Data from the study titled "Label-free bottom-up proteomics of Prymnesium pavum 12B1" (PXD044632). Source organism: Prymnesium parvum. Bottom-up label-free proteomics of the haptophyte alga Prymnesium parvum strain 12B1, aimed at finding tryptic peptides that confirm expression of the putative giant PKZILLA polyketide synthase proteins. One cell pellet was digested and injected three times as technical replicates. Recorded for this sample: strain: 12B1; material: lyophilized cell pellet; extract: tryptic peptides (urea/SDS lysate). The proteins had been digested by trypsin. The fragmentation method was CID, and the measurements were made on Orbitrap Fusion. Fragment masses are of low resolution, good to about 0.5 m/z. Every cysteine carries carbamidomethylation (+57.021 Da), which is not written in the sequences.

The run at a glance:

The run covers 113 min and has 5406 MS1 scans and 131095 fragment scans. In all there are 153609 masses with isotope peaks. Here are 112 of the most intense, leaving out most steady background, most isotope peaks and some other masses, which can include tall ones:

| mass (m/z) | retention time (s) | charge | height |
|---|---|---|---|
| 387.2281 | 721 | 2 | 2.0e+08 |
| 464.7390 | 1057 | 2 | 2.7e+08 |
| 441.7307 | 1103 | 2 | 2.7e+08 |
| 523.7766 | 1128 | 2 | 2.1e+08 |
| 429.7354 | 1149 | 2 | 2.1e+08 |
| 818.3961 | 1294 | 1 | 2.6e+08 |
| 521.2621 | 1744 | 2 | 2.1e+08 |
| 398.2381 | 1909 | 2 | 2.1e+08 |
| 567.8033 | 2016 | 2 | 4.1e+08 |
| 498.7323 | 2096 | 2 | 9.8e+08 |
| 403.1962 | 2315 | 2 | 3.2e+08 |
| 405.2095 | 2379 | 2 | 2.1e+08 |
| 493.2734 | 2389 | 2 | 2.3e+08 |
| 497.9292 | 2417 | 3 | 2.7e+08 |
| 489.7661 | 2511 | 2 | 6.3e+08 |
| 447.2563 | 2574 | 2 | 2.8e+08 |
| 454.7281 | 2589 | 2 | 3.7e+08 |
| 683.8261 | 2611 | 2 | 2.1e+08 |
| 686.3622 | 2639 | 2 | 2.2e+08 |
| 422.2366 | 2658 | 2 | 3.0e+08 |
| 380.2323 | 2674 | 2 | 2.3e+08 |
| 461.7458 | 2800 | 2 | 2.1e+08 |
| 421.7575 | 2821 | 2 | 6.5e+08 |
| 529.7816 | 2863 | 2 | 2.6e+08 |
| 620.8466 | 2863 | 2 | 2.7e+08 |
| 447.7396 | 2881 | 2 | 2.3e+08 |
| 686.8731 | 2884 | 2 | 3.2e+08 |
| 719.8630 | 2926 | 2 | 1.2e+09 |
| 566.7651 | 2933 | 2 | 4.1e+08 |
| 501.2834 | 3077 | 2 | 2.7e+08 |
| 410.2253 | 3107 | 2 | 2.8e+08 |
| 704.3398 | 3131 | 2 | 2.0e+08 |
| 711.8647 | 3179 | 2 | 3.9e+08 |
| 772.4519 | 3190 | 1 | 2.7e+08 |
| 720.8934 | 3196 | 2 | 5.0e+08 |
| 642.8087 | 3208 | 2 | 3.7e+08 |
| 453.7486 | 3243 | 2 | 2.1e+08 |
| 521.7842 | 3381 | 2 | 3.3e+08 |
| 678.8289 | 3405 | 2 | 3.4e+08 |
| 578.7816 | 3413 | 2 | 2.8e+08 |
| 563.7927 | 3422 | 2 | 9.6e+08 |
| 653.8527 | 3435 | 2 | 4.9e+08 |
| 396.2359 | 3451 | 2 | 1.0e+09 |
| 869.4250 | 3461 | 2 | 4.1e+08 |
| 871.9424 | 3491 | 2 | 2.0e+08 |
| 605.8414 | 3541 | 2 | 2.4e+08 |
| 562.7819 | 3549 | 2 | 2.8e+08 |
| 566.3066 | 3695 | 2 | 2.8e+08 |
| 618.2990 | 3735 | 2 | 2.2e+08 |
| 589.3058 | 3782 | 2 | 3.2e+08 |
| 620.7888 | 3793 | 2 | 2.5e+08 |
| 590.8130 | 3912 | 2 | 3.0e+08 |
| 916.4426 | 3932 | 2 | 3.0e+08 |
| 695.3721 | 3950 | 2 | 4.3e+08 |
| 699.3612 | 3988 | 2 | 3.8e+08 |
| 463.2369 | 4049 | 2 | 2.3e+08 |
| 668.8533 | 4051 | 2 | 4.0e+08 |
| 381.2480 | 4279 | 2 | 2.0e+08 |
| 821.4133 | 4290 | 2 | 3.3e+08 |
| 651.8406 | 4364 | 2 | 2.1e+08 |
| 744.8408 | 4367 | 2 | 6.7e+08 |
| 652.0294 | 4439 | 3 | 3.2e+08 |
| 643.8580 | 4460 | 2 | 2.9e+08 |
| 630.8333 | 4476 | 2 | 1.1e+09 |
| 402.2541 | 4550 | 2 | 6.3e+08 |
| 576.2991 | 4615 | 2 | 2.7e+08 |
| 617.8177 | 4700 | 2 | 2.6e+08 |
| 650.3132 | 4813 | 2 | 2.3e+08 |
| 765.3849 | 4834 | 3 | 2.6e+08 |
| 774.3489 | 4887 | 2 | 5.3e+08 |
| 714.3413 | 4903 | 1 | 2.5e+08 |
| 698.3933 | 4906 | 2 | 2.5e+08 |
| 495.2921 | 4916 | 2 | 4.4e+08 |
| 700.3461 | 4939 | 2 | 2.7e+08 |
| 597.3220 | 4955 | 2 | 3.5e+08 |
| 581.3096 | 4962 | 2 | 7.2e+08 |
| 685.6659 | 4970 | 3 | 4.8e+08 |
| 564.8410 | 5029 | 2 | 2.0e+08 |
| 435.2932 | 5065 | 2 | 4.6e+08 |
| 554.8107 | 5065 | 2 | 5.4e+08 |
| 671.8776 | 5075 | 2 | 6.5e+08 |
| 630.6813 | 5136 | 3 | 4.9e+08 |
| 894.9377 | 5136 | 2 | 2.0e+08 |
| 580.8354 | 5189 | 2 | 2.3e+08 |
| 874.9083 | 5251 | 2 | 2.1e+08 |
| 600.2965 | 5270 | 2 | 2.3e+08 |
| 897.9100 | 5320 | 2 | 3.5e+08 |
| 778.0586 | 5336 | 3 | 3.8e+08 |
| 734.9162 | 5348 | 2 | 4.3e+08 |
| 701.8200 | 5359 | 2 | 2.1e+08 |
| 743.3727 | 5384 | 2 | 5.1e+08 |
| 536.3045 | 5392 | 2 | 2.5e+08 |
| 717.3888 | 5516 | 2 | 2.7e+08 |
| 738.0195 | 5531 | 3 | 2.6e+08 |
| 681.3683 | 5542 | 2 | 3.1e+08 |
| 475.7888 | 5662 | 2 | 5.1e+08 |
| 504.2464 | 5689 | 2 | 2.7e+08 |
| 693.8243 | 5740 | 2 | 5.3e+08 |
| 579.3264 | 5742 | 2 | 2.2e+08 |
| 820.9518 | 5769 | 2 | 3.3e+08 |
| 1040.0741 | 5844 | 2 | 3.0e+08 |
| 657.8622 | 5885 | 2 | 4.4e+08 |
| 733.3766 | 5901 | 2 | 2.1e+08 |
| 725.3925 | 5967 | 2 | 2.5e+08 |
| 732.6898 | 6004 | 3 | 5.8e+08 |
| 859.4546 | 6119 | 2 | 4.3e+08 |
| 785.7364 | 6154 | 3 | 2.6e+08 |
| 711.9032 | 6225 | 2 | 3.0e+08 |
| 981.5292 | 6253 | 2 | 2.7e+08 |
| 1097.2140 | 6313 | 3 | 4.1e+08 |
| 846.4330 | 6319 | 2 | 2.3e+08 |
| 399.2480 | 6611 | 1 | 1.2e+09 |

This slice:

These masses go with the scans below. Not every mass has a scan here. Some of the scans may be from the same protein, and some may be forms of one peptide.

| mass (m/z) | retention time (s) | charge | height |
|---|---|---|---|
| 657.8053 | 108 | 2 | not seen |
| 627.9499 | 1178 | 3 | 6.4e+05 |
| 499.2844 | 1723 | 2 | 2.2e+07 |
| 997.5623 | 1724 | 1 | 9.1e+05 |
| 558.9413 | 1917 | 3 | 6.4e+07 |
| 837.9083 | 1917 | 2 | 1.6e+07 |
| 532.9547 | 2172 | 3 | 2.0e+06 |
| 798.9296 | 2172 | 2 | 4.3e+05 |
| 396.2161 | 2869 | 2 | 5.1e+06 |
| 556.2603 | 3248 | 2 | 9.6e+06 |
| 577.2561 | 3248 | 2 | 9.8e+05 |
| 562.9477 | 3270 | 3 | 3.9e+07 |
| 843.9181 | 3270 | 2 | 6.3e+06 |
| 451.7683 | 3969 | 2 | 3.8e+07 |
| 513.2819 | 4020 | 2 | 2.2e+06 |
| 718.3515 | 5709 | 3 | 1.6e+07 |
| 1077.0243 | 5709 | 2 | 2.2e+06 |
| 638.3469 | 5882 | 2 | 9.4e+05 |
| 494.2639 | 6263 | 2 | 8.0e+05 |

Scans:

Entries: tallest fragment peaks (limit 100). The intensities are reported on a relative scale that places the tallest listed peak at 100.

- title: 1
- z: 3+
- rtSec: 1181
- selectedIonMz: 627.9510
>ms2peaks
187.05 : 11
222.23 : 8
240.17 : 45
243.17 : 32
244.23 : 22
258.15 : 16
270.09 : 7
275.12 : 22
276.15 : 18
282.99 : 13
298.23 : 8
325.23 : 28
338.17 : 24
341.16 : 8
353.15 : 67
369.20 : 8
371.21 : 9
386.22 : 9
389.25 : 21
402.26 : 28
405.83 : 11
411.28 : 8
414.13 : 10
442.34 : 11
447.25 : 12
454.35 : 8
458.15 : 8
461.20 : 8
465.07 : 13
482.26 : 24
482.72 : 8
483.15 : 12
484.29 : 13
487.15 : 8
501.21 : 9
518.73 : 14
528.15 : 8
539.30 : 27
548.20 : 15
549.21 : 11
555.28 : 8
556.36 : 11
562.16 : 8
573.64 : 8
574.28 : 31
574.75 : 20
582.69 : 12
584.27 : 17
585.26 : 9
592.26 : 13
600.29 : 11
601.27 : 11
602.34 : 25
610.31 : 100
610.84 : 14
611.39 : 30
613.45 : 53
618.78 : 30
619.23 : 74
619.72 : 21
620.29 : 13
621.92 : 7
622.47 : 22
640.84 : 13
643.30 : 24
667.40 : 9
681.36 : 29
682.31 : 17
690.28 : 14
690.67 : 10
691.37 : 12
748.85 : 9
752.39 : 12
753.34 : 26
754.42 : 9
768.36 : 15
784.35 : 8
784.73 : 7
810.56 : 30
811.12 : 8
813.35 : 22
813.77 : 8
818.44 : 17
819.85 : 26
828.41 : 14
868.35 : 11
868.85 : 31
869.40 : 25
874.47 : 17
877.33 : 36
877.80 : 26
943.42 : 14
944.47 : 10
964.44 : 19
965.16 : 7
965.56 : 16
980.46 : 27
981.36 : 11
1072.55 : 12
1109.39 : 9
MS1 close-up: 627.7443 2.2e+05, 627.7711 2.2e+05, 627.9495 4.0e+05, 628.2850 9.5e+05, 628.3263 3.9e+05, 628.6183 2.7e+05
Best match: KQEDTPEDEEAAHSAPK 99%
Source protein: GDT1 family protein (AB1Y20_001253, A0AB34K929)
Peaks accounted for: 240.17 = b2-NH3; 244.23 = y2; 270.09 = y5++; 298.23 = y3-NH3; 369.20 = b3-NH3; 386.22 = b3; 402.26 = y4; 405.83 = y8++; 501.21 = b4; 539.30 = y5; 574.28 = a5; 584.27 = b5-H2O; 601.27 = b10++; 602.34 = b5; 610.31 = y6; 621.92 = p-H2O+++; 640.84 = y12++; 681.36 = y7; 748.85 = y14++; 784.35 = b14++; 813.35 = y15++; 819.85 = b15++; 828.41 = b7; 868.85 = b16++; 877.33 = y16++; 943.42 = b8; 944.47 = b8 M+1; 1072.55 = b9

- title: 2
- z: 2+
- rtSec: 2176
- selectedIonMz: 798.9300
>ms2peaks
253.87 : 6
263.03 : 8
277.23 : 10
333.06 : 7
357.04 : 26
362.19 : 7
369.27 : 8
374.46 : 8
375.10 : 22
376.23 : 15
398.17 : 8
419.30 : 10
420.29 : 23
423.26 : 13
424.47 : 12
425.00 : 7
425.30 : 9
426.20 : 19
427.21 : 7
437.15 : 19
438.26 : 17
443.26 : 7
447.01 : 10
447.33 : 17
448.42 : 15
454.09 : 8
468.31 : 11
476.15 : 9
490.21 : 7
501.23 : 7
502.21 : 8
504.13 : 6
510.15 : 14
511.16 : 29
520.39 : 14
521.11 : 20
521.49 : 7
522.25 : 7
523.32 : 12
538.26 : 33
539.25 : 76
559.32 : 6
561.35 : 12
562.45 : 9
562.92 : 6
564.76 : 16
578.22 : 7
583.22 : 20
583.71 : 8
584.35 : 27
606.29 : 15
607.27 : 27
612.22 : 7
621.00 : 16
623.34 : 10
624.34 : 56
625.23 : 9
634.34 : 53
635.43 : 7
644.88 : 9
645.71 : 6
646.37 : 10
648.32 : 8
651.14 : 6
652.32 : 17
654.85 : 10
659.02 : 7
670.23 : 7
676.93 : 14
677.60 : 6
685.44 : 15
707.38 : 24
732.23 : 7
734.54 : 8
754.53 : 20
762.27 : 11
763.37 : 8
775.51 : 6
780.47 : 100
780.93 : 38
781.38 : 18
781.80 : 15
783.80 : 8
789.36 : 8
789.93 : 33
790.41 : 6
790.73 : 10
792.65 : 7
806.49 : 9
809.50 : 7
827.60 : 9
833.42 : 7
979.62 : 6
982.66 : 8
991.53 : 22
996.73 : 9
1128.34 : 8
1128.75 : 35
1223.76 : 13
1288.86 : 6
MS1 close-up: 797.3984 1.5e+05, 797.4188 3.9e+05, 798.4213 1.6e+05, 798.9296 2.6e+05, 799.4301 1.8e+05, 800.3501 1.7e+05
Best match: LLEIHGTSKEDVGAK 90%
Source protein: Small ribosomal subunit protein eS1 (AB1Y20_008454, A0AB34IT31)
Peaks accounted for: 564.76 = y11++; 578.22 = a5; 606.29 = b5; 789.93 = p-H2O++; 979.62 = b9; 991.53 = y10; 1128.75 = y11; 1223.76 = b11

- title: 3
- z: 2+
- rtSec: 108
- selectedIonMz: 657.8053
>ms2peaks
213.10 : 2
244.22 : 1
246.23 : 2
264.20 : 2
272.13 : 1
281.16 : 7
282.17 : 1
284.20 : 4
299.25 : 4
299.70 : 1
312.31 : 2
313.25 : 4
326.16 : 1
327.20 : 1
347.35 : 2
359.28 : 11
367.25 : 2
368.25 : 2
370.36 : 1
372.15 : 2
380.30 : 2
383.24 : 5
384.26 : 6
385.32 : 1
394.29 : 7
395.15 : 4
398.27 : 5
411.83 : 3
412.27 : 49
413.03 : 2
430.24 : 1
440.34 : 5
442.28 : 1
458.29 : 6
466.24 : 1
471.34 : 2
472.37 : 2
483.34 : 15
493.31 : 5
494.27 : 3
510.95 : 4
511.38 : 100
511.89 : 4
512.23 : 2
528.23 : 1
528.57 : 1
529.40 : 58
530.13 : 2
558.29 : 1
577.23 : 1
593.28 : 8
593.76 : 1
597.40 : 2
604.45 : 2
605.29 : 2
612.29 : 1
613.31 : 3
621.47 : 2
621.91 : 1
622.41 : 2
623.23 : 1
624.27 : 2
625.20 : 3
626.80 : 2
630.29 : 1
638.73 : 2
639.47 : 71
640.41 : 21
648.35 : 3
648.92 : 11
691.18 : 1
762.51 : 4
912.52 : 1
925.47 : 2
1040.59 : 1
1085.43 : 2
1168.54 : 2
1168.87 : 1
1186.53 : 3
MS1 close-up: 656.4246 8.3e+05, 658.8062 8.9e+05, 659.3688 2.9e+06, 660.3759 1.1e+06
Best match: KTCYANSSQQK 90%
Source protein: Small ribosomal subunit protein eS1 (AB1Y20_008454, A0AB34IT31)
Peaks accounted for: 472.37 = y4-H2O; 624.27 = b5; 648.92 = p-H2O++; 762.51 = y7; 925.47 = y8; 1085.43 = y9; 1186.53 = y10

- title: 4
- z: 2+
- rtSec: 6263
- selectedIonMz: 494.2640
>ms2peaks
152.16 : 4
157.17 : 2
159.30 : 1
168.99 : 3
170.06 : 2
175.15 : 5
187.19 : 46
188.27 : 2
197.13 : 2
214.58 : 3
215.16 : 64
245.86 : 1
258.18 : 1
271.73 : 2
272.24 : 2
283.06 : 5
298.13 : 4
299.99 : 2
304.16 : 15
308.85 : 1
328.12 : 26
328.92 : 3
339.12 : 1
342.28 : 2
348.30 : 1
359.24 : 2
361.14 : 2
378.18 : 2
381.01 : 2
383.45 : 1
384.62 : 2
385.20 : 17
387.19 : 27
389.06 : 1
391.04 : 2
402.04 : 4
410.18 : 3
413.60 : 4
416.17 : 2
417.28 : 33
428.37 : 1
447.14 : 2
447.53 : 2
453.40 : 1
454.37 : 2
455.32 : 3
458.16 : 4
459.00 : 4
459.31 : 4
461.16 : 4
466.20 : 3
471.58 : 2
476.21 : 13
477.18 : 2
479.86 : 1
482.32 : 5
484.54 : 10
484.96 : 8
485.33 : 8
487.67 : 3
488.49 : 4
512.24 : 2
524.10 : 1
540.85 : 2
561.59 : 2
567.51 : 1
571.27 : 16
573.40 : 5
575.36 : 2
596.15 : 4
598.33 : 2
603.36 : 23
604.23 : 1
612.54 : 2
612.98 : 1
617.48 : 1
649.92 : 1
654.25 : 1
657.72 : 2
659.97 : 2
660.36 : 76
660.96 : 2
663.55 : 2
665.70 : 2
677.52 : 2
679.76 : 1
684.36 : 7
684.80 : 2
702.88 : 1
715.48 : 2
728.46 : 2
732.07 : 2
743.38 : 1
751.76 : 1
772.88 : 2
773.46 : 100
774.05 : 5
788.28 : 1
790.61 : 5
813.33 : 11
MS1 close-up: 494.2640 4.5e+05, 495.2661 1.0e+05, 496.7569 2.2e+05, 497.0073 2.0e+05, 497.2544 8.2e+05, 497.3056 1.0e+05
Best match: DVLGWLER 99%
Source protein: MIF4G domain-containing protein (AB1Y20_003917, A0AB34J936)
Peaks accounted for: 157.17 = y1-H2O; 175.15 = y1; 187.19 = a2; 215.16 = b2; 304.16 = y2; 328.12 = b3; 385.20 = b4; 387.19 = y6++; 417.28 = y3; 571.27 = b5; 603.36 = y4; 604.23 = y4 M+1; 660.36 = y5; 684.36 = b6; 773.46 = y6; 813.33 = b7

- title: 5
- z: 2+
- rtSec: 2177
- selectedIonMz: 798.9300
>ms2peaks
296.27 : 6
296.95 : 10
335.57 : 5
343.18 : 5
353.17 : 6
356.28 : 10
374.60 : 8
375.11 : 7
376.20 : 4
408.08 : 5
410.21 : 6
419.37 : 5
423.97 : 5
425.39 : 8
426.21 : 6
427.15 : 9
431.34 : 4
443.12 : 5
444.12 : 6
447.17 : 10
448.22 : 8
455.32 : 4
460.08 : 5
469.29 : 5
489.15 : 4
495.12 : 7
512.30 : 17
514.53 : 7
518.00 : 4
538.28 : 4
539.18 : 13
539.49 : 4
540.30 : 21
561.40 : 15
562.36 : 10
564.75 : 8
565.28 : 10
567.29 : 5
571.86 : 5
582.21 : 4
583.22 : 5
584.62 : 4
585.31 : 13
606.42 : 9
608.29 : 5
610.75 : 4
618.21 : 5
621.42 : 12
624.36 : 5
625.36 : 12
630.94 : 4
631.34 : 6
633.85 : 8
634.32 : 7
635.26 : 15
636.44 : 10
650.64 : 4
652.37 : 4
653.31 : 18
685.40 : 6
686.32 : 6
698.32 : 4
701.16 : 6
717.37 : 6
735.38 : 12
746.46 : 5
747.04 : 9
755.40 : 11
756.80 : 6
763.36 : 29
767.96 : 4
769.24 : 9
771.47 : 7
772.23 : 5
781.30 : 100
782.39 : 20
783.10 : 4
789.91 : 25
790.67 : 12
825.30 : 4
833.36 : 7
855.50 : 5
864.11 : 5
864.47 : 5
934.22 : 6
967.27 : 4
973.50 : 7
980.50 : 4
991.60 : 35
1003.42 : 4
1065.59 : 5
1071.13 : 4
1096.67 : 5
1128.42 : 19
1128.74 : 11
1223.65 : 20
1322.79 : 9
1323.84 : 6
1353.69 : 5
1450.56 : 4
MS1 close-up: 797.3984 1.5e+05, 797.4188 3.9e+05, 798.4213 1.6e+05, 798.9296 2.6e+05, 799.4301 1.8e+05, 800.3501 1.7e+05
The same precursor as scan 2 and at about the same time. The peaks in common include that scan's b5, b11, y10, y11 and y11++.
Best match: LLEIHGTSKEDVGAK 99%
Source protein: Small ribosomal subunit protein eS1 (AB1Y20_008454, A0AB34IT31)
Peaks accounted for: 356.28 = b3; 469.29 = b4; 564.75 = y11++; 606.42 = b5; 621.42 = y12++; 789.91 = p-H2O++; 973.50 = y10-H2O; 991.60 = y10; 1128.74 = y11; 1223.65 = b11; 1322.79 = b12; 1323.84 = b12 M+1; 1353.69 = y13-NH3

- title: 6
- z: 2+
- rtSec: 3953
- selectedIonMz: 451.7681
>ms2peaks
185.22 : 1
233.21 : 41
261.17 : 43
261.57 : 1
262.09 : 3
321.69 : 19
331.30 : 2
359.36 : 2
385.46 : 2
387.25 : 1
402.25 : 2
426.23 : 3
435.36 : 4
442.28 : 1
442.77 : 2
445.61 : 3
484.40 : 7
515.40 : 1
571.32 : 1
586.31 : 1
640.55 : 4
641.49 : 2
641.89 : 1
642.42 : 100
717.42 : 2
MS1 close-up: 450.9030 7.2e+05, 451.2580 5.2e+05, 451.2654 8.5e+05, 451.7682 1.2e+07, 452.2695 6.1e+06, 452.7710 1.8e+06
Best match: not identified

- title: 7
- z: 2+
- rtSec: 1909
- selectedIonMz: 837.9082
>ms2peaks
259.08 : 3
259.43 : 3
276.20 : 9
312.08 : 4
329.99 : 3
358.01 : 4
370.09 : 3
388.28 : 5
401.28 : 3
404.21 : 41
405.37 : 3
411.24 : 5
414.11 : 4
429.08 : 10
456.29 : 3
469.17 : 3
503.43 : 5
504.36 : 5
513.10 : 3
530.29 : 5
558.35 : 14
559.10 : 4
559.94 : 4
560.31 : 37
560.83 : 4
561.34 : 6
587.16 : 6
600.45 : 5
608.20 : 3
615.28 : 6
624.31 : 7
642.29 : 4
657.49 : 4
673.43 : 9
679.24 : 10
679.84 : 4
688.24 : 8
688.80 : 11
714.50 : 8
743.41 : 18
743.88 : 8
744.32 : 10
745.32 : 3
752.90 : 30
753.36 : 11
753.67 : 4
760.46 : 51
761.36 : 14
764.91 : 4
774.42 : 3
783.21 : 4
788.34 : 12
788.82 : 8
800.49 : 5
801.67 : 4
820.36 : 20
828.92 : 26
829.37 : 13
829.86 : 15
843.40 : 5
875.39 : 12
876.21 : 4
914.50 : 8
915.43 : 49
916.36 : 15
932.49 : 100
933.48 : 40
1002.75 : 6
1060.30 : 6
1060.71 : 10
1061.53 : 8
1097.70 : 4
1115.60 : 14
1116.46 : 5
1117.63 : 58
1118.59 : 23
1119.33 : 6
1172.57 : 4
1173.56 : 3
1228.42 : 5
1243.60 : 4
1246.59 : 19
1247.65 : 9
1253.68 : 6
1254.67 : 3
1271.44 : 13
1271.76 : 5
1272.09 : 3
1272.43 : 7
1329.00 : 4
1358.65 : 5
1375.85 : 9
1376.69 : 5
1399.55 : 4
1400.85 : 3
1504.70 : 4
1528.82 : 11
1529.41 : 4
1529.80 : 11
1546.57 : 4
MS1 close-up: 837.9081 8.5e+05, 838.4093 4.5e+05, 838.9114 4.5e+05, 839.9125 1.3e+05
Best match: VAEEEGKGDSLGVGAEK 99%
Source protein: Small ribosomal subunit protein eS1 (AB1Y20_008454, A0AB34IT31)
Peaks accounted for: 259.08 = y2-NH3; 276.20 = y2; 401.28 = a4; 404.21 = y4; 405.37 = y4 M+1; 411.24 = b4-H2O; 429.08 = b4; 503.43 = y5; 530.29 = a5; 558.35 = b5; 560.31 = y6; 615.28 = b6; 673.43 = y7; 688.24 = y14++; 743.41 = b7; 743.88 = y15-H2O++; 752.90 = y15++; 760.46 = y8; 761.36 = y8 M+1; 788.34 = y16++; 800.49 = b8; 828.92 = p-H2O++; 875.39 = y9; 876.21 = y9 M+1; 914.50 = y10-H2O; 915.43 = b9; 916.36 = b9 M+1; 932.49 = y10; 933.48 = y10 M+1; 1060.71 = y11; 1061.53 = y11 M+1; 1115.60 = b11; 1116.46 = b11 M+1; 1117.63 = y12; 1118.59 = y12 M+1; 1172.57 = b12; 1173.56 = b12 M+1; 1243.60 = a13; 1246.59 = y13; 1247.65 = y13 M+1; 1253.68 = b13-H2O; 1271.76 = b13; 1358.65 = y14-NH3; 1375.85 = y14; 1376.69 = y14 M+1; 1399.55 = b15; 1504.70 = y15; 1528.82 = b16

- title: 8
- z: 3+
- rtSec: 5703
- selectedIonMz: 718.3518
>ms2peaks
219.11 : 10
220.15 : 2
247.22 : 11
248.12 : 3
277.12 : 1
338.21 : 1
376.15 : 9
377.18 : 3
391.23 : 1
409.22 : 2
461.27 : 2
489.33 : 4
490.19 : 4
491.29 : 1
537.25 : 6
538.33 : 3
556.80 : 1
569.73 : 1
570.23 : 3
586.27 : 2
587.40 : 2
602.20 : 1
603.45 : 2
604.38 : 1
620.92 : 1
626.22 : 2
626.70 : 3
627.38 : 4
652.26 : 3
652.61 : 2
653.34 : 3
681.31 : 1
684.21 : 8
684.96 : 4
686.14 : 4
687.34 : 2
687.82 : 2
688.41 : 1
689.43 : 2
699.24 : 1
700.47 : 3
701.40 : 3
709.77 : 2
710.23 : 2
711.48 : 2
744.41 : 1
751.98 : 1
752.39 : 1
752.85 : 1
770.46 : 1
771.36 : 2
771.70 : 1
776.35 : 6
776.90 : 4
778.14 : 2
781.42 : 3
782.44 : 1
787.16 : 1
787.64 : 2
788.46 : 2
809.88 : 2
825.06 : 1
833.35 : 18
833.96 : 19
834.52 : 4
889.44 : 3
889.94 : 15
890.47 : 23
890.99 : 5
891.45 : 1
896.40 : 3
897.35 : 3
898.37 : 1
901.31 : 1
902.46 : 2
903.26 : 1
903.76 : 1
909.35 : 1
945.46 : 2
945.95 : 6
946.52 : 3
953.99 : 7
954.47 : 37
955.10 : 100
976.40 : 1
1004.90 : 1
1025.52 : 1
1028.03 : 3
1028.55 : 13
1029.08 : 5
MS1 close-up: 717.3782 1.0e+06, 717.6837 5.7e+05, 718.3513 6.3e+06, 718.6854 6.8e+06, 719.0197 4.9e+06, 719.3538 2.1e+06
Best match: VFEINLADLNKDEDQAYR 99%
Source protein: Small ribosomal subunit protein eS1 (AB1Y20_008454, A0AB34IT31)
Peaks accounted for: 219.11 = a2; 247.22 = b2; 376.15 = b3; 377.18 = b3 M+1; 489.33 = b4; 537.25 = y4; 586.27 = b5-NH3; 603.45 = b5; 626.22 = y10++; 652.26 = y5; 684.21 = y11++; 781.42 = y6; 782.44 = y6 M+1; 833.35 = y14++; 889.94 = y15++; 896.40 = y7; 953.99 = y16++

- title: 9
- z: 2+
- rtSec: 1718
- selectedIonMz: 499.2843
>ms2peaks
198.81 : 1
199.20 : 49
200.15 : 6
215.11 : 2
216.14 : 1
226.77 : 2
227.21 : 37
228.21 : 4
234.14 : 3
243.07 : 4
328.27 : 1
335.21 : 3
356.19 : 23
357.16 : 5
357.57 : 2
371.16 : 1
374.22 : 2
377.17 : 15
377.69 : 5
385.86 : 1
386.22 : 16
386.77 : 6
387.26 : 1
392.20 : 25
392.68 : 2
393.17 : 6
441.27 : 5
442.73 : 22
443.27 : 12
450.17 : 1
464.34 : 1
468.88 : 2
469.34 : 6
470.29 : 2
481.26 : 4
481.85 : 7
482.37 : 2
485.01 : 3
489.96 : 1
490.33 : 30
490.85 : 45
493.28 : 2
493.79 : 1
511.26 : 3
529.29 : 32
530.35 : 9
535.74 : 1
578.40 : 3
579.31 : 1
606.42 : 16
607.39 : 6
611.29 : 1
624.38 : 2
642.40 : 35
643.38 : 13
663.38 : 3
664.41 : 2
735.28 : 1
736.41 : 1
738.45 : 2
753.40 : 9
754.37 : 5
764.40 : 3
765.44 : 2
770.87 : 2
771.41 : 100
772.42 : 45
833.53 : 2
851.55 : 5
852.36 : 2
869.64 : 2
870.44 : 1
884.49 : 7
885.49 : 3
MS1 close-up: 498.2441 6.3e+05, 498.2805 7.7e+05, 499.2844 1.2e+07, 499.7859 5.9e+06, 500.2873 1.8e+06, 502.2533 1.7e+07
Compared with scan 2, this peptide measures about 599.29 Da lighter. Shared peaks include scan 2's b5. Shifted by that mass: that scan's y10 to 392.20 (y4 here), y11 to 529.29 (y5 here).
Best match: LLEIHGTSK 99%
Source protein: Small ribosomal subunit protein eS1 (AB1Y20_008454, A0AB34IT31)
Peaks accounted for: 199.20 = a2; 227.21 = b2; 234.14 = y2; 335.21 = y3; 356.19 = b3; 357.16 = b3 M+1; 374.22 = y4-H2O; 377.17 = y7-H2O++; 386.22 = y7++; 392.20 = y4; 442.73 = y8++; 469.34 = b4; 470.29 = b4 M+1; 490.33 = p-H2O++; 511.26 = y5-H2O; 529.29 = y5; 530.35 = y5 M+1; 578.40 = a5; 606.42 = b5; 607.39 = b5 M+1; 642.40 = y6; 643.38 = y6 M+1; 663.38 = b6; 664.41 = b6 M+1; 753.40 = y7-H2O; 764.40 = b7; 765.44 = b7 M+1; 771.41 = y7; 772.42 = y7 M+1; 851.55 = b8; 852.36 = b8 M+1; 884.49 = y8; 885.49 = y8 M+1

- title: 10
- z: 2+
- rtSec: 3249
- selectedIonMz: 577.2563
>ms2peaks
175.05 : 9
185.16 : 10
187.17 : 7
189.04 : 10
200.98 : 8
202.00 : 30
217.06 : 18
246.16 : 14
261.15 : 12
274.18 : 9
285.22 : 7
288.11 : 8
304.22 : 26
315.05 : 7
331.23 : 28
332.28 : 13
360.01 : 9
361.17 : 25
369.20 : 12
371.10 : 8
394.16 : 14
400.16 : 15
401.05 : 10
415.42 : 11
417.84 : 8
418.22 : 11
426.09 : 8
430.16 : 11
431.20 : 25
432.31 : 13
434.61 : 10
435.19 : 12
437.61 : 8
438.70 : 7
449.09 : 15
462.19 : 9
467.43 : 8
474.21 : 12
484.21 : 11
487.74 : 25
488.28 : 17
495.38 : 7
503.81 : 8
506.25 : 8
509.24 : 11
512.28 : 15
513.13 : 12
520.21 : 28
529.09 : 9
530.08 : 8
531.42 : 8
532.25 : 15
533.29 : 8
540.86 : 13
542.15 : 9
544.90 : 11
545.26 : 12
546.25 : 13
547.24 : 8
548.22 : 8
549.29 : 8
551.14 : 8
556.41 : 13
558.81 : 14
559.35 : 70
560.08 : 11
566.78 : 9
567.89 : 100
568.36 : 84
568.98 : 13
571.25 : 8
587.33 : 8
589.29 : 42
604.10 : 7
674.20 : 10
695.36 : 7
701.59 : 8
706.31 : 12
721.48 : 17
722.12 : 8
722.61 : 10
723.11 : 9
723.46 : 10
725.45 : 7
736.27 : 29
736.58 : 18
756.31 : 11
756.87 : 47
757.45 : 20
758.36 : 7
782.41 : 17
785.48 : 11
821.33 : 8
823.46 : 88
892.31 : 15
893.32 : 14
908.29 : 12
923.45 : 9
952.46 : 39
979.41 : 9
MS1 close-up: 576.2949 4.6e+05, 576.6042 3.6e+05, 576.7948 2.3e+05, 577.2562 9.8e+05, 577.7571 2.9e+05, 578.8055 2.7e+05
Best match: NSESFDLDAR 99%
Source protein: MIF4G domain-containing protein (AB1Y20_003917, A0AB34J936)
Peaks accounted for: 175.05 = y1; 185.16 = b2-NH3; 202.00 = b2; 246.16 = y2; 331.23 = b3; 361.17 = y3; 400.16 = b4-H2O; 418.22 = b4; 474.21 = y4; 548.22 = b5-NH3; 567.89 = p-H2O++; 589.29 = y5; 736.27 = y6; 823.46 = y7; 908.29 = b8; 952.46 = y8; 979.41 = b9

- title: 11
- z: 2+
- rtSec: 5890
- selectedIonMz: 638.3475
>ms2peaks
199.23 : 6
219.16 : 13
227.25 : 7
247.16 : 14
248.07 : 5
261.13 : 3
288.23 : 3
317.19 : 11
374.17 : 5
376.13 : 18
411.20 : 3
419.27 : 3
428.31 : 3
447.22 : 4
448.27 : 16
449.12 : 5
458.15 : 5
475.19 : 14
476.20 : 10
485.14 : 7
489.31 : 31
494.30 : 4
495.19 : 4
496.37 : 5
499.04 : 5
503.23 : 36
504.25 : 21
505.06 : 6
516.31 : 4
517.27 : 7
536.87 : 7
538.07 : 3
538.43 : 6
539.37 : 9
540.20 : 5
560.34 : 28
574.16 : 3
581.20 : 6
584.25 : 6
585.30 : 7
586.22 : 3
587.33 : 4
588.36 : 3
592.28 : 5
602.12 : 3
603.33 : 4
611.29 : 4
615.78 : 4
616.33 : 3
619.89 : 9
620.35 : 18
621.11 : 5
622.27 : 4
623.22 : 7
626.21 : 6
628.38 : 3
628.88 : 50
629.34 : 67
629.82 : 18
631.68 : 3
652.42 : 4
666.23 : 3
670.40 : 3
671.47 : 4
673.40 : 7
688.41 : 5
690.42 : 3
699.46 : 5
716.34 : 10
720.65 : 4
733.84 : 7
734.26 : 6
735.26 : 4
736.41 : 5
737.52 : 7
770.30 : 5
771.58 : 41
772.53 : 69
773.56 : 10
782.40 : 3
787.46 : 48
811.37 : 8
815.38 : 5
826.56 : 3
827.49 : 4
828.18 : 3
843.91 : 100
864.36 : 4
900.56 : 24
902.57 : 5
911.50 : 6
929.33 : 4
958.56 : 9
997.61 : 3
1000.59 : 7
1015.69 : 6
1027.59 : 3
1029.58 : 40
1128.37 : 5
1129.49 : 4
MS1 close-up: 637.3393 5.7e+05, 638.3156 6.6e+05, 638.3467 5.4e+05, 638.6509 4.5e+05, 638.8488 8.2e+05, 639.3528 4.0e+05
Compared with scan 8, the neutral mass is about 877.35 Da lighter. The peaks in common include that scan's b2, b3 and b5.
Best match: VFEINLADLNK 99%
Source protein: Small ribosomal subunit protein eS1 (AB1Y20_008454, A0AB34IT31)
Peaks accounted for: 219.16 = a2; 247.16 = b2; 261.13 = y2; 374.17 = y3; 376.13 = b3; 489.31 = y4 or b4; 560.34 = y5; 585.30 = b5-H2O; 603.33 = b5; 629.34 = p-H2O++; 673.40 = y6; 699.46 = b6-NH3; 716.34 = b6; 787.46 = y7; 900.56 = y8; 902.57 = b8; 997.61 = b9-H2O; 1015.69 = b9; 1029.58 = y9

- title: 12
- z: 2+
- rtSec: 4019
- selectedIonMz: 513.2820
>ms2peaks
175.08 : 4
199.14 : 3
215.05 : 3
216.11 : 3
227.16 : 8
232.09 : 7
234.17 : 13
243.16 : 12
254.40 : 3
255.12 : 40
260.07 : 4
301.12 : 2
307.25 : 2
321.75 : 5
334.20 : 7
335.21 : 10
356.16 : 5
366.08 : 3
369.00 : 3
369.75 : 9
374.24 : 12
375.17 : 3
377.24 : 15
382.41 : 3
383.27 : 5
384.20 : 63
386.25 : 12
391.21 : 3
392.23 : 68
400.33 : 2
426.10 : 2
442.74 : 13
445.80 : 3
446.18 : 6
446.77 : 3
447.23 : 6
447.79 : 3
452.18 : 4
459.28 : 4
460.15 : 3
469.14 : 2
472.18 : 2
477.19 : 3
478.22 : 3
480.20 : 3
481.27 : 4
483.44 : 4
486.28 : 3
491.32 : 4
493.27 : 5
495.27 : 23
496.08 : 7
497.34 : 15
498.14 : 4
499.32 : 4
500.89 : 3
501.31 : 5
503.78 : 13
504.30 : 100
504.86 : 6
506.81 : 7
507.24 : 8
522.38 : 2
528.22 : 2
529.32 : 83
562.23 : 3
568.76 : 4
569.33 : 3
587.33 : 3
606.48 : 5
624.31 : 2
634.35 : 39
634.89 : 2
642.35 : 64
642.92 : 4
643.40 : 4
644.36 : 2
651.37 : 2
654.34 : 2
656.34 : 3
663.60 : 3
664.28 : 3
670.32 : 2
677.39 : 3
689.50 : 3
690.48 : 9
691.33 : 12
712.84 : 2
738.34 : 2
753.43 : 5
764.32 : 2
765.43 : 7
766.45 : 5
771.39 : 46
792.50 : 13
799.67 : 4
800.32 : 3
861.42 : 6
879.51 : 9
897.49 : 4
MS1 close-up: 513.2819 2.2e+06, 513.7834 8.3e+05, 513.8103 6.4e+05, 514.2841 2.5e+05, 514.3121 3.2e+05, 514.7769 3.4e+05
Relative to scan 9, the neutral mass is about 28.00 Da heavier. Shared peaks include scan 9's y2, y3, y4, y5, y6, y7, y7++ and y8++. Shifted by that mass: that scan's b2 to 255.12, b3 to 384.20, b4 to 497.34, b5 to 634.35, b6 to 691.33.
Best match: [Formyl]-LLEIHGTSK 90%
Source protein: Small ribosomal subunit protein eS1 (AB1Y20_008454, A0AB34IT31)
Peaks accounted for: 216.11 = y2-H2O; 227.16 = a2; 234.17 = y2; 255.12 = b2; 335.21 = y3; 374.24 = y4-H2O; 377.24 = y7-H2O++; 384.20 = b3; 386.25 = y7++; 392.23 = y4; 442.74 = y8++; 497.34 = b4; 504.30 = p-H2O++; 529.32 = y5; 634.35 = b5; 642.35 = y6; 691.33 = b6; 753.43 = y7-H2O; 771.39 = y7; 792.50 = b7; 861.42 = b8-H2O; 879.51 = b8

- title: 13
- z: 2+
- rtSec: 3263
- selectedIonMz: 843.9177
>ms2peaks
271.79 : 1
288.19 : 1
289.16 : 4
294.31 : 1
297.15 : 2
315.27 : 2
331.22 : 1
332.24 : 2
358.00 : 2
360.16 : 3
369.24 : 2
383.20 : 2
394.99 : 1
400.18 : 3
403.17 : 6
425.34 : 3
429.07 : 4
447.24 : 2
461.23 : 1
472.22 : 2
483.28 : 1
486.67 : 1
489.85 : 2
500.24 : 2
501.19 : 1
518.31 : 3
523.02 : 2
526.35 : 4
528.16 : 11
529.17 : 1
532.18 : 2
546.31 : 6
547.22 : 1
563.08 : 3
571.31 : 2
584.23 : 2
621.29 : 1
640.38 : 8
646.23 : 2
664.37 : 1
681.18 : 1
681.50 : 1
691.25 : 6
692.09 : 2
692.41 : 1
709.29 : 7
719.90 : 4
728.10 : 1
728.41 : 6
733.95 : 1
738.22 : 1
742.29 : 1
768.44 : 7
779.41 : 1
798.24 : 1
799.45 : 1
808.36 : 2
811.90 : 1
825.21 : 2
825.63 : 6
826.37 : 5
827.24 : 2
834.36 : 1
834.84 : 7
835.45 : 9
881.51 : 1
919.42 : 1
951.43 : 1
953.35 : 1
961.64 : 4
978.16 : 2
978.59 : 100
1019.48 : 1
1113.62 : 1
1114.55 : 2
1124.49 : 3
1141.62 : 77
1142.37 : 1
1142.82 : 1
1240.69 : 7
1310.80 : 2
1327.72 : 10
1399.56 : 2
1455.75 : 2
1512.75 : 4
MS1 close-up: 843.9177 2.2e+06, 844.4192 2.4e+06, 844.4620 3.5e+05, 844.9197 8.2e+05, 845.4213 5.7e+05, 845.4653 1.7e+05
Best match: ACQSVYPLQNTHIR 99%
Source protein: Small ribosomal subunit protein eS1 (AB1Y20_008454, A0AB34IT31)
Peaks accounted for: 360.16 = b3; 425.34 = y3; 429.07 = b4-H2O; 489.85 = y8++; 518.31 = a5; 526.35 = y4; 528.16 = b5-H2O; 546.31 = b5; 547.22 = b5 M+1; 640.38 = y5; 691.25 = b6-H2O; 692.09 = b6-H2O M+1; 709.29 = b6; 728.41 = y12++; 768.44 = y6; 808.36 = y13++; 961.64 = y8-NH3; 978.59 = y8; 1141.62 = y9; 1240.69 = y10; 1327.72 = y11; 1399.56 = b12; 1455.75 = y12; 1512.75 = b13

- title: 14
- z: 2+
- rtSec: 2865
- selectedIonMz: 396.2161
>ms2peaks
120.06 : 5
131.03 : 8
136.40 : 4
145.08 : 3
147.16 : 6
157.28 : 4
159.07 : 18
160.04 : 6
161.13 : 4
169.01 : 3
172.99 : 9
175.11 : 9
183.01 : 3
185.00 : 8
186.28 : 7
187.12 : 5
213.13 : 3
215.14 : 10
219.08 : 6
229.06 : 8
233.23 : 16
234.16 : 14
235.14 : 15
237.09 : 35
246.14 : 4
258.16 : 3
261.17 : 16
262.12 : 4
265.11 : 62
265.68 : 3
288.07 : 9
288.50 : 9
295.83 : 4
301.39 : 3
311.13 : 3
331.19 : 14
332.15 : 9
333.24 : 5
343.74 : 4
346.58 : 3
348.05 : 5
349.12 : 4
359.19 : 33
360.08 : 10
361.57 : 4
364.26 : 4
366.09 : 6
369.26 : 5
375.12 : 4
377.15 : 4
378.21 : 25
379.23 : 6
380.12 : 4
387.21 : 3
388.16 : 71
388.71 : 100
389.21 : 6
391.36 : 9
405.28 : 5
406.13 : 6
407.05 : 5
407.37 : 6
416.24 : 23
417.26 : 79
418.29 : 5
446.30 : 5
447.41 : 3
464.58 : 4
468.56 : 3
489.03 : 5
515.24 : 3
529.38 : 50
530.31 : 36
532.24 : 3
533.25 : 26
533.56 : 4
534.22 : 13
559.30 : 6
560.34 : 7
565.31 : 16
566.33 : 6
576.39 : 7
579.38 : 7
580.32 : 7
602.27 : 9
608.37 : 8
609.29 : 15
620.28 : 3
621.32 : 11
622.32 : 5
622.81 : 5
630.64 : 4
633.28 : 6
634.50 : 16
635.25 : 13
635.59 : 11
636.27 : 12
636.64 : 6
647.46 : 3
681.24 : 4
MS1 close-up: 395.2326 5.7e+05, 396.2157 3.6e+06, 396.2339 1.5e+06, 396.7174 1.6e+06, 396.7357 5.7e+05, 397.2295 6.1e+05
Best match: unassigned

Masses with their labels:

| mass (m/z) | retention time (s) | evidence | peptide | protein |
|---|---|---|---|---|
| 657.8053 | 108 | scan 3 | KTCYANSSQQK | Small ribosomal subunit protein eS1 (A0AB34IT31) |
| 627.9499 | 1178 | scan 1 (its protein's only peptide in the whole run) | KQEDTPEDEEAAHSAPK | GDT1 family protein (A0AB34K929) (rests on one peptide) |
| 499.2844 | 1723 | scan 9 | LLEIHGTSK | Small ribosomal subunit protein eS1 (A0AB34IT31) |
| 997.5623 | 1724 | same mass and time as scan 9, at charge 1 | LLEIHGTSK | Small ribosomal subunit protein eS1 (A0AB34IT31) |
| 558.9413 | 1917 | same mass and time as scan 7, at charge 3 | VAEEEGKGDSLGVGAEK | Small ribosomal subunit protein eS1 (A0AB34IT31) |
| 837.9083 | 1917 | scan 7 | VAEEEGKGDSLGVGAEK | Small ribosomal subunit protein eS1 (A0AB34IT31) |
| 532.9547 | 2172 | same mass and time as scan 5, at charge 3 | LLEIHGTSKEDVGAK | Small ribosomal subunit protein eS1 (A0AB34IT31) |
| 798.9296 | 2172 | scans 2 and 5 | LLEIHGTSKEDVGAK | Small ribosomal subunit protein eS1 (A0AB34IT31) |
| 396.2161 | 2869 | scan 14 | unknown | - |
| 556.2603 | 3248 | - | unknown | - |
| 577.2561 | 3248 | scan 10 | NSESFDLDAR | MIF4G domain-containing protein (A0AB34J936) |
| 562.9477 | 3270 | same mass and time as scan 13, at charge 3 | ACQSVYPLQNTHIR | Small ribosomal subunit protein eS1 (A0AB34IT31) |
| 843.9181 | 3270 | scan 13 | ACQSVYPLQNTHIR | Small ribosomal subunit protein eS1 (A0AB34IT31) |
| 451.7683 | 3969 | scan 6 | unknown | - |
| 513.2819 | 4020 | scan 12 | [Formyl]-LLEIHGTSK | Small ribosomal subunit protein eS1 (A0AB34IT31) |
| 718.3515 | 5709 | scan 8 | VFEINLADLNKDEDQAYR | Small ribosomal subunit protein eS1 (A0AB34IT31) |
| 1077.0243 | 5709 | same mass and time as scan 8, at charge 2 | VFEINLADLNKDEDQAYR | Small ribosomal subunit protein eS1 (A0AB34IT31) |
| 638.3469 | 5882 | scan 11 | VFEINLADLNK | Small ribosomal subunit protein eS1 (A0AB34IT31) |
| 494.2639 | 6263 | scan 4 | DVLGWLER | MIF4G domain-containing protein (A0AB34J936) |

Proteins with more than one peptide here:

- Scans 2, 3, 5, 7, 8, 9, 11, 12 and 13: 7 peptides of Small ribosomal subunit protein eS1 (AB1Y20_008454, A0AB34IT31). These scans cover residues 65-82, 152-162, 200-213, 228-242 and 245-261 of its 270 residues.
- Scans 4 and 10: 2 peptides of MIF4G domain-containing protein (AB1Y20_003917, A0AB34J936). These scans cover residues 456-465 and 539-546 of its 796 residues.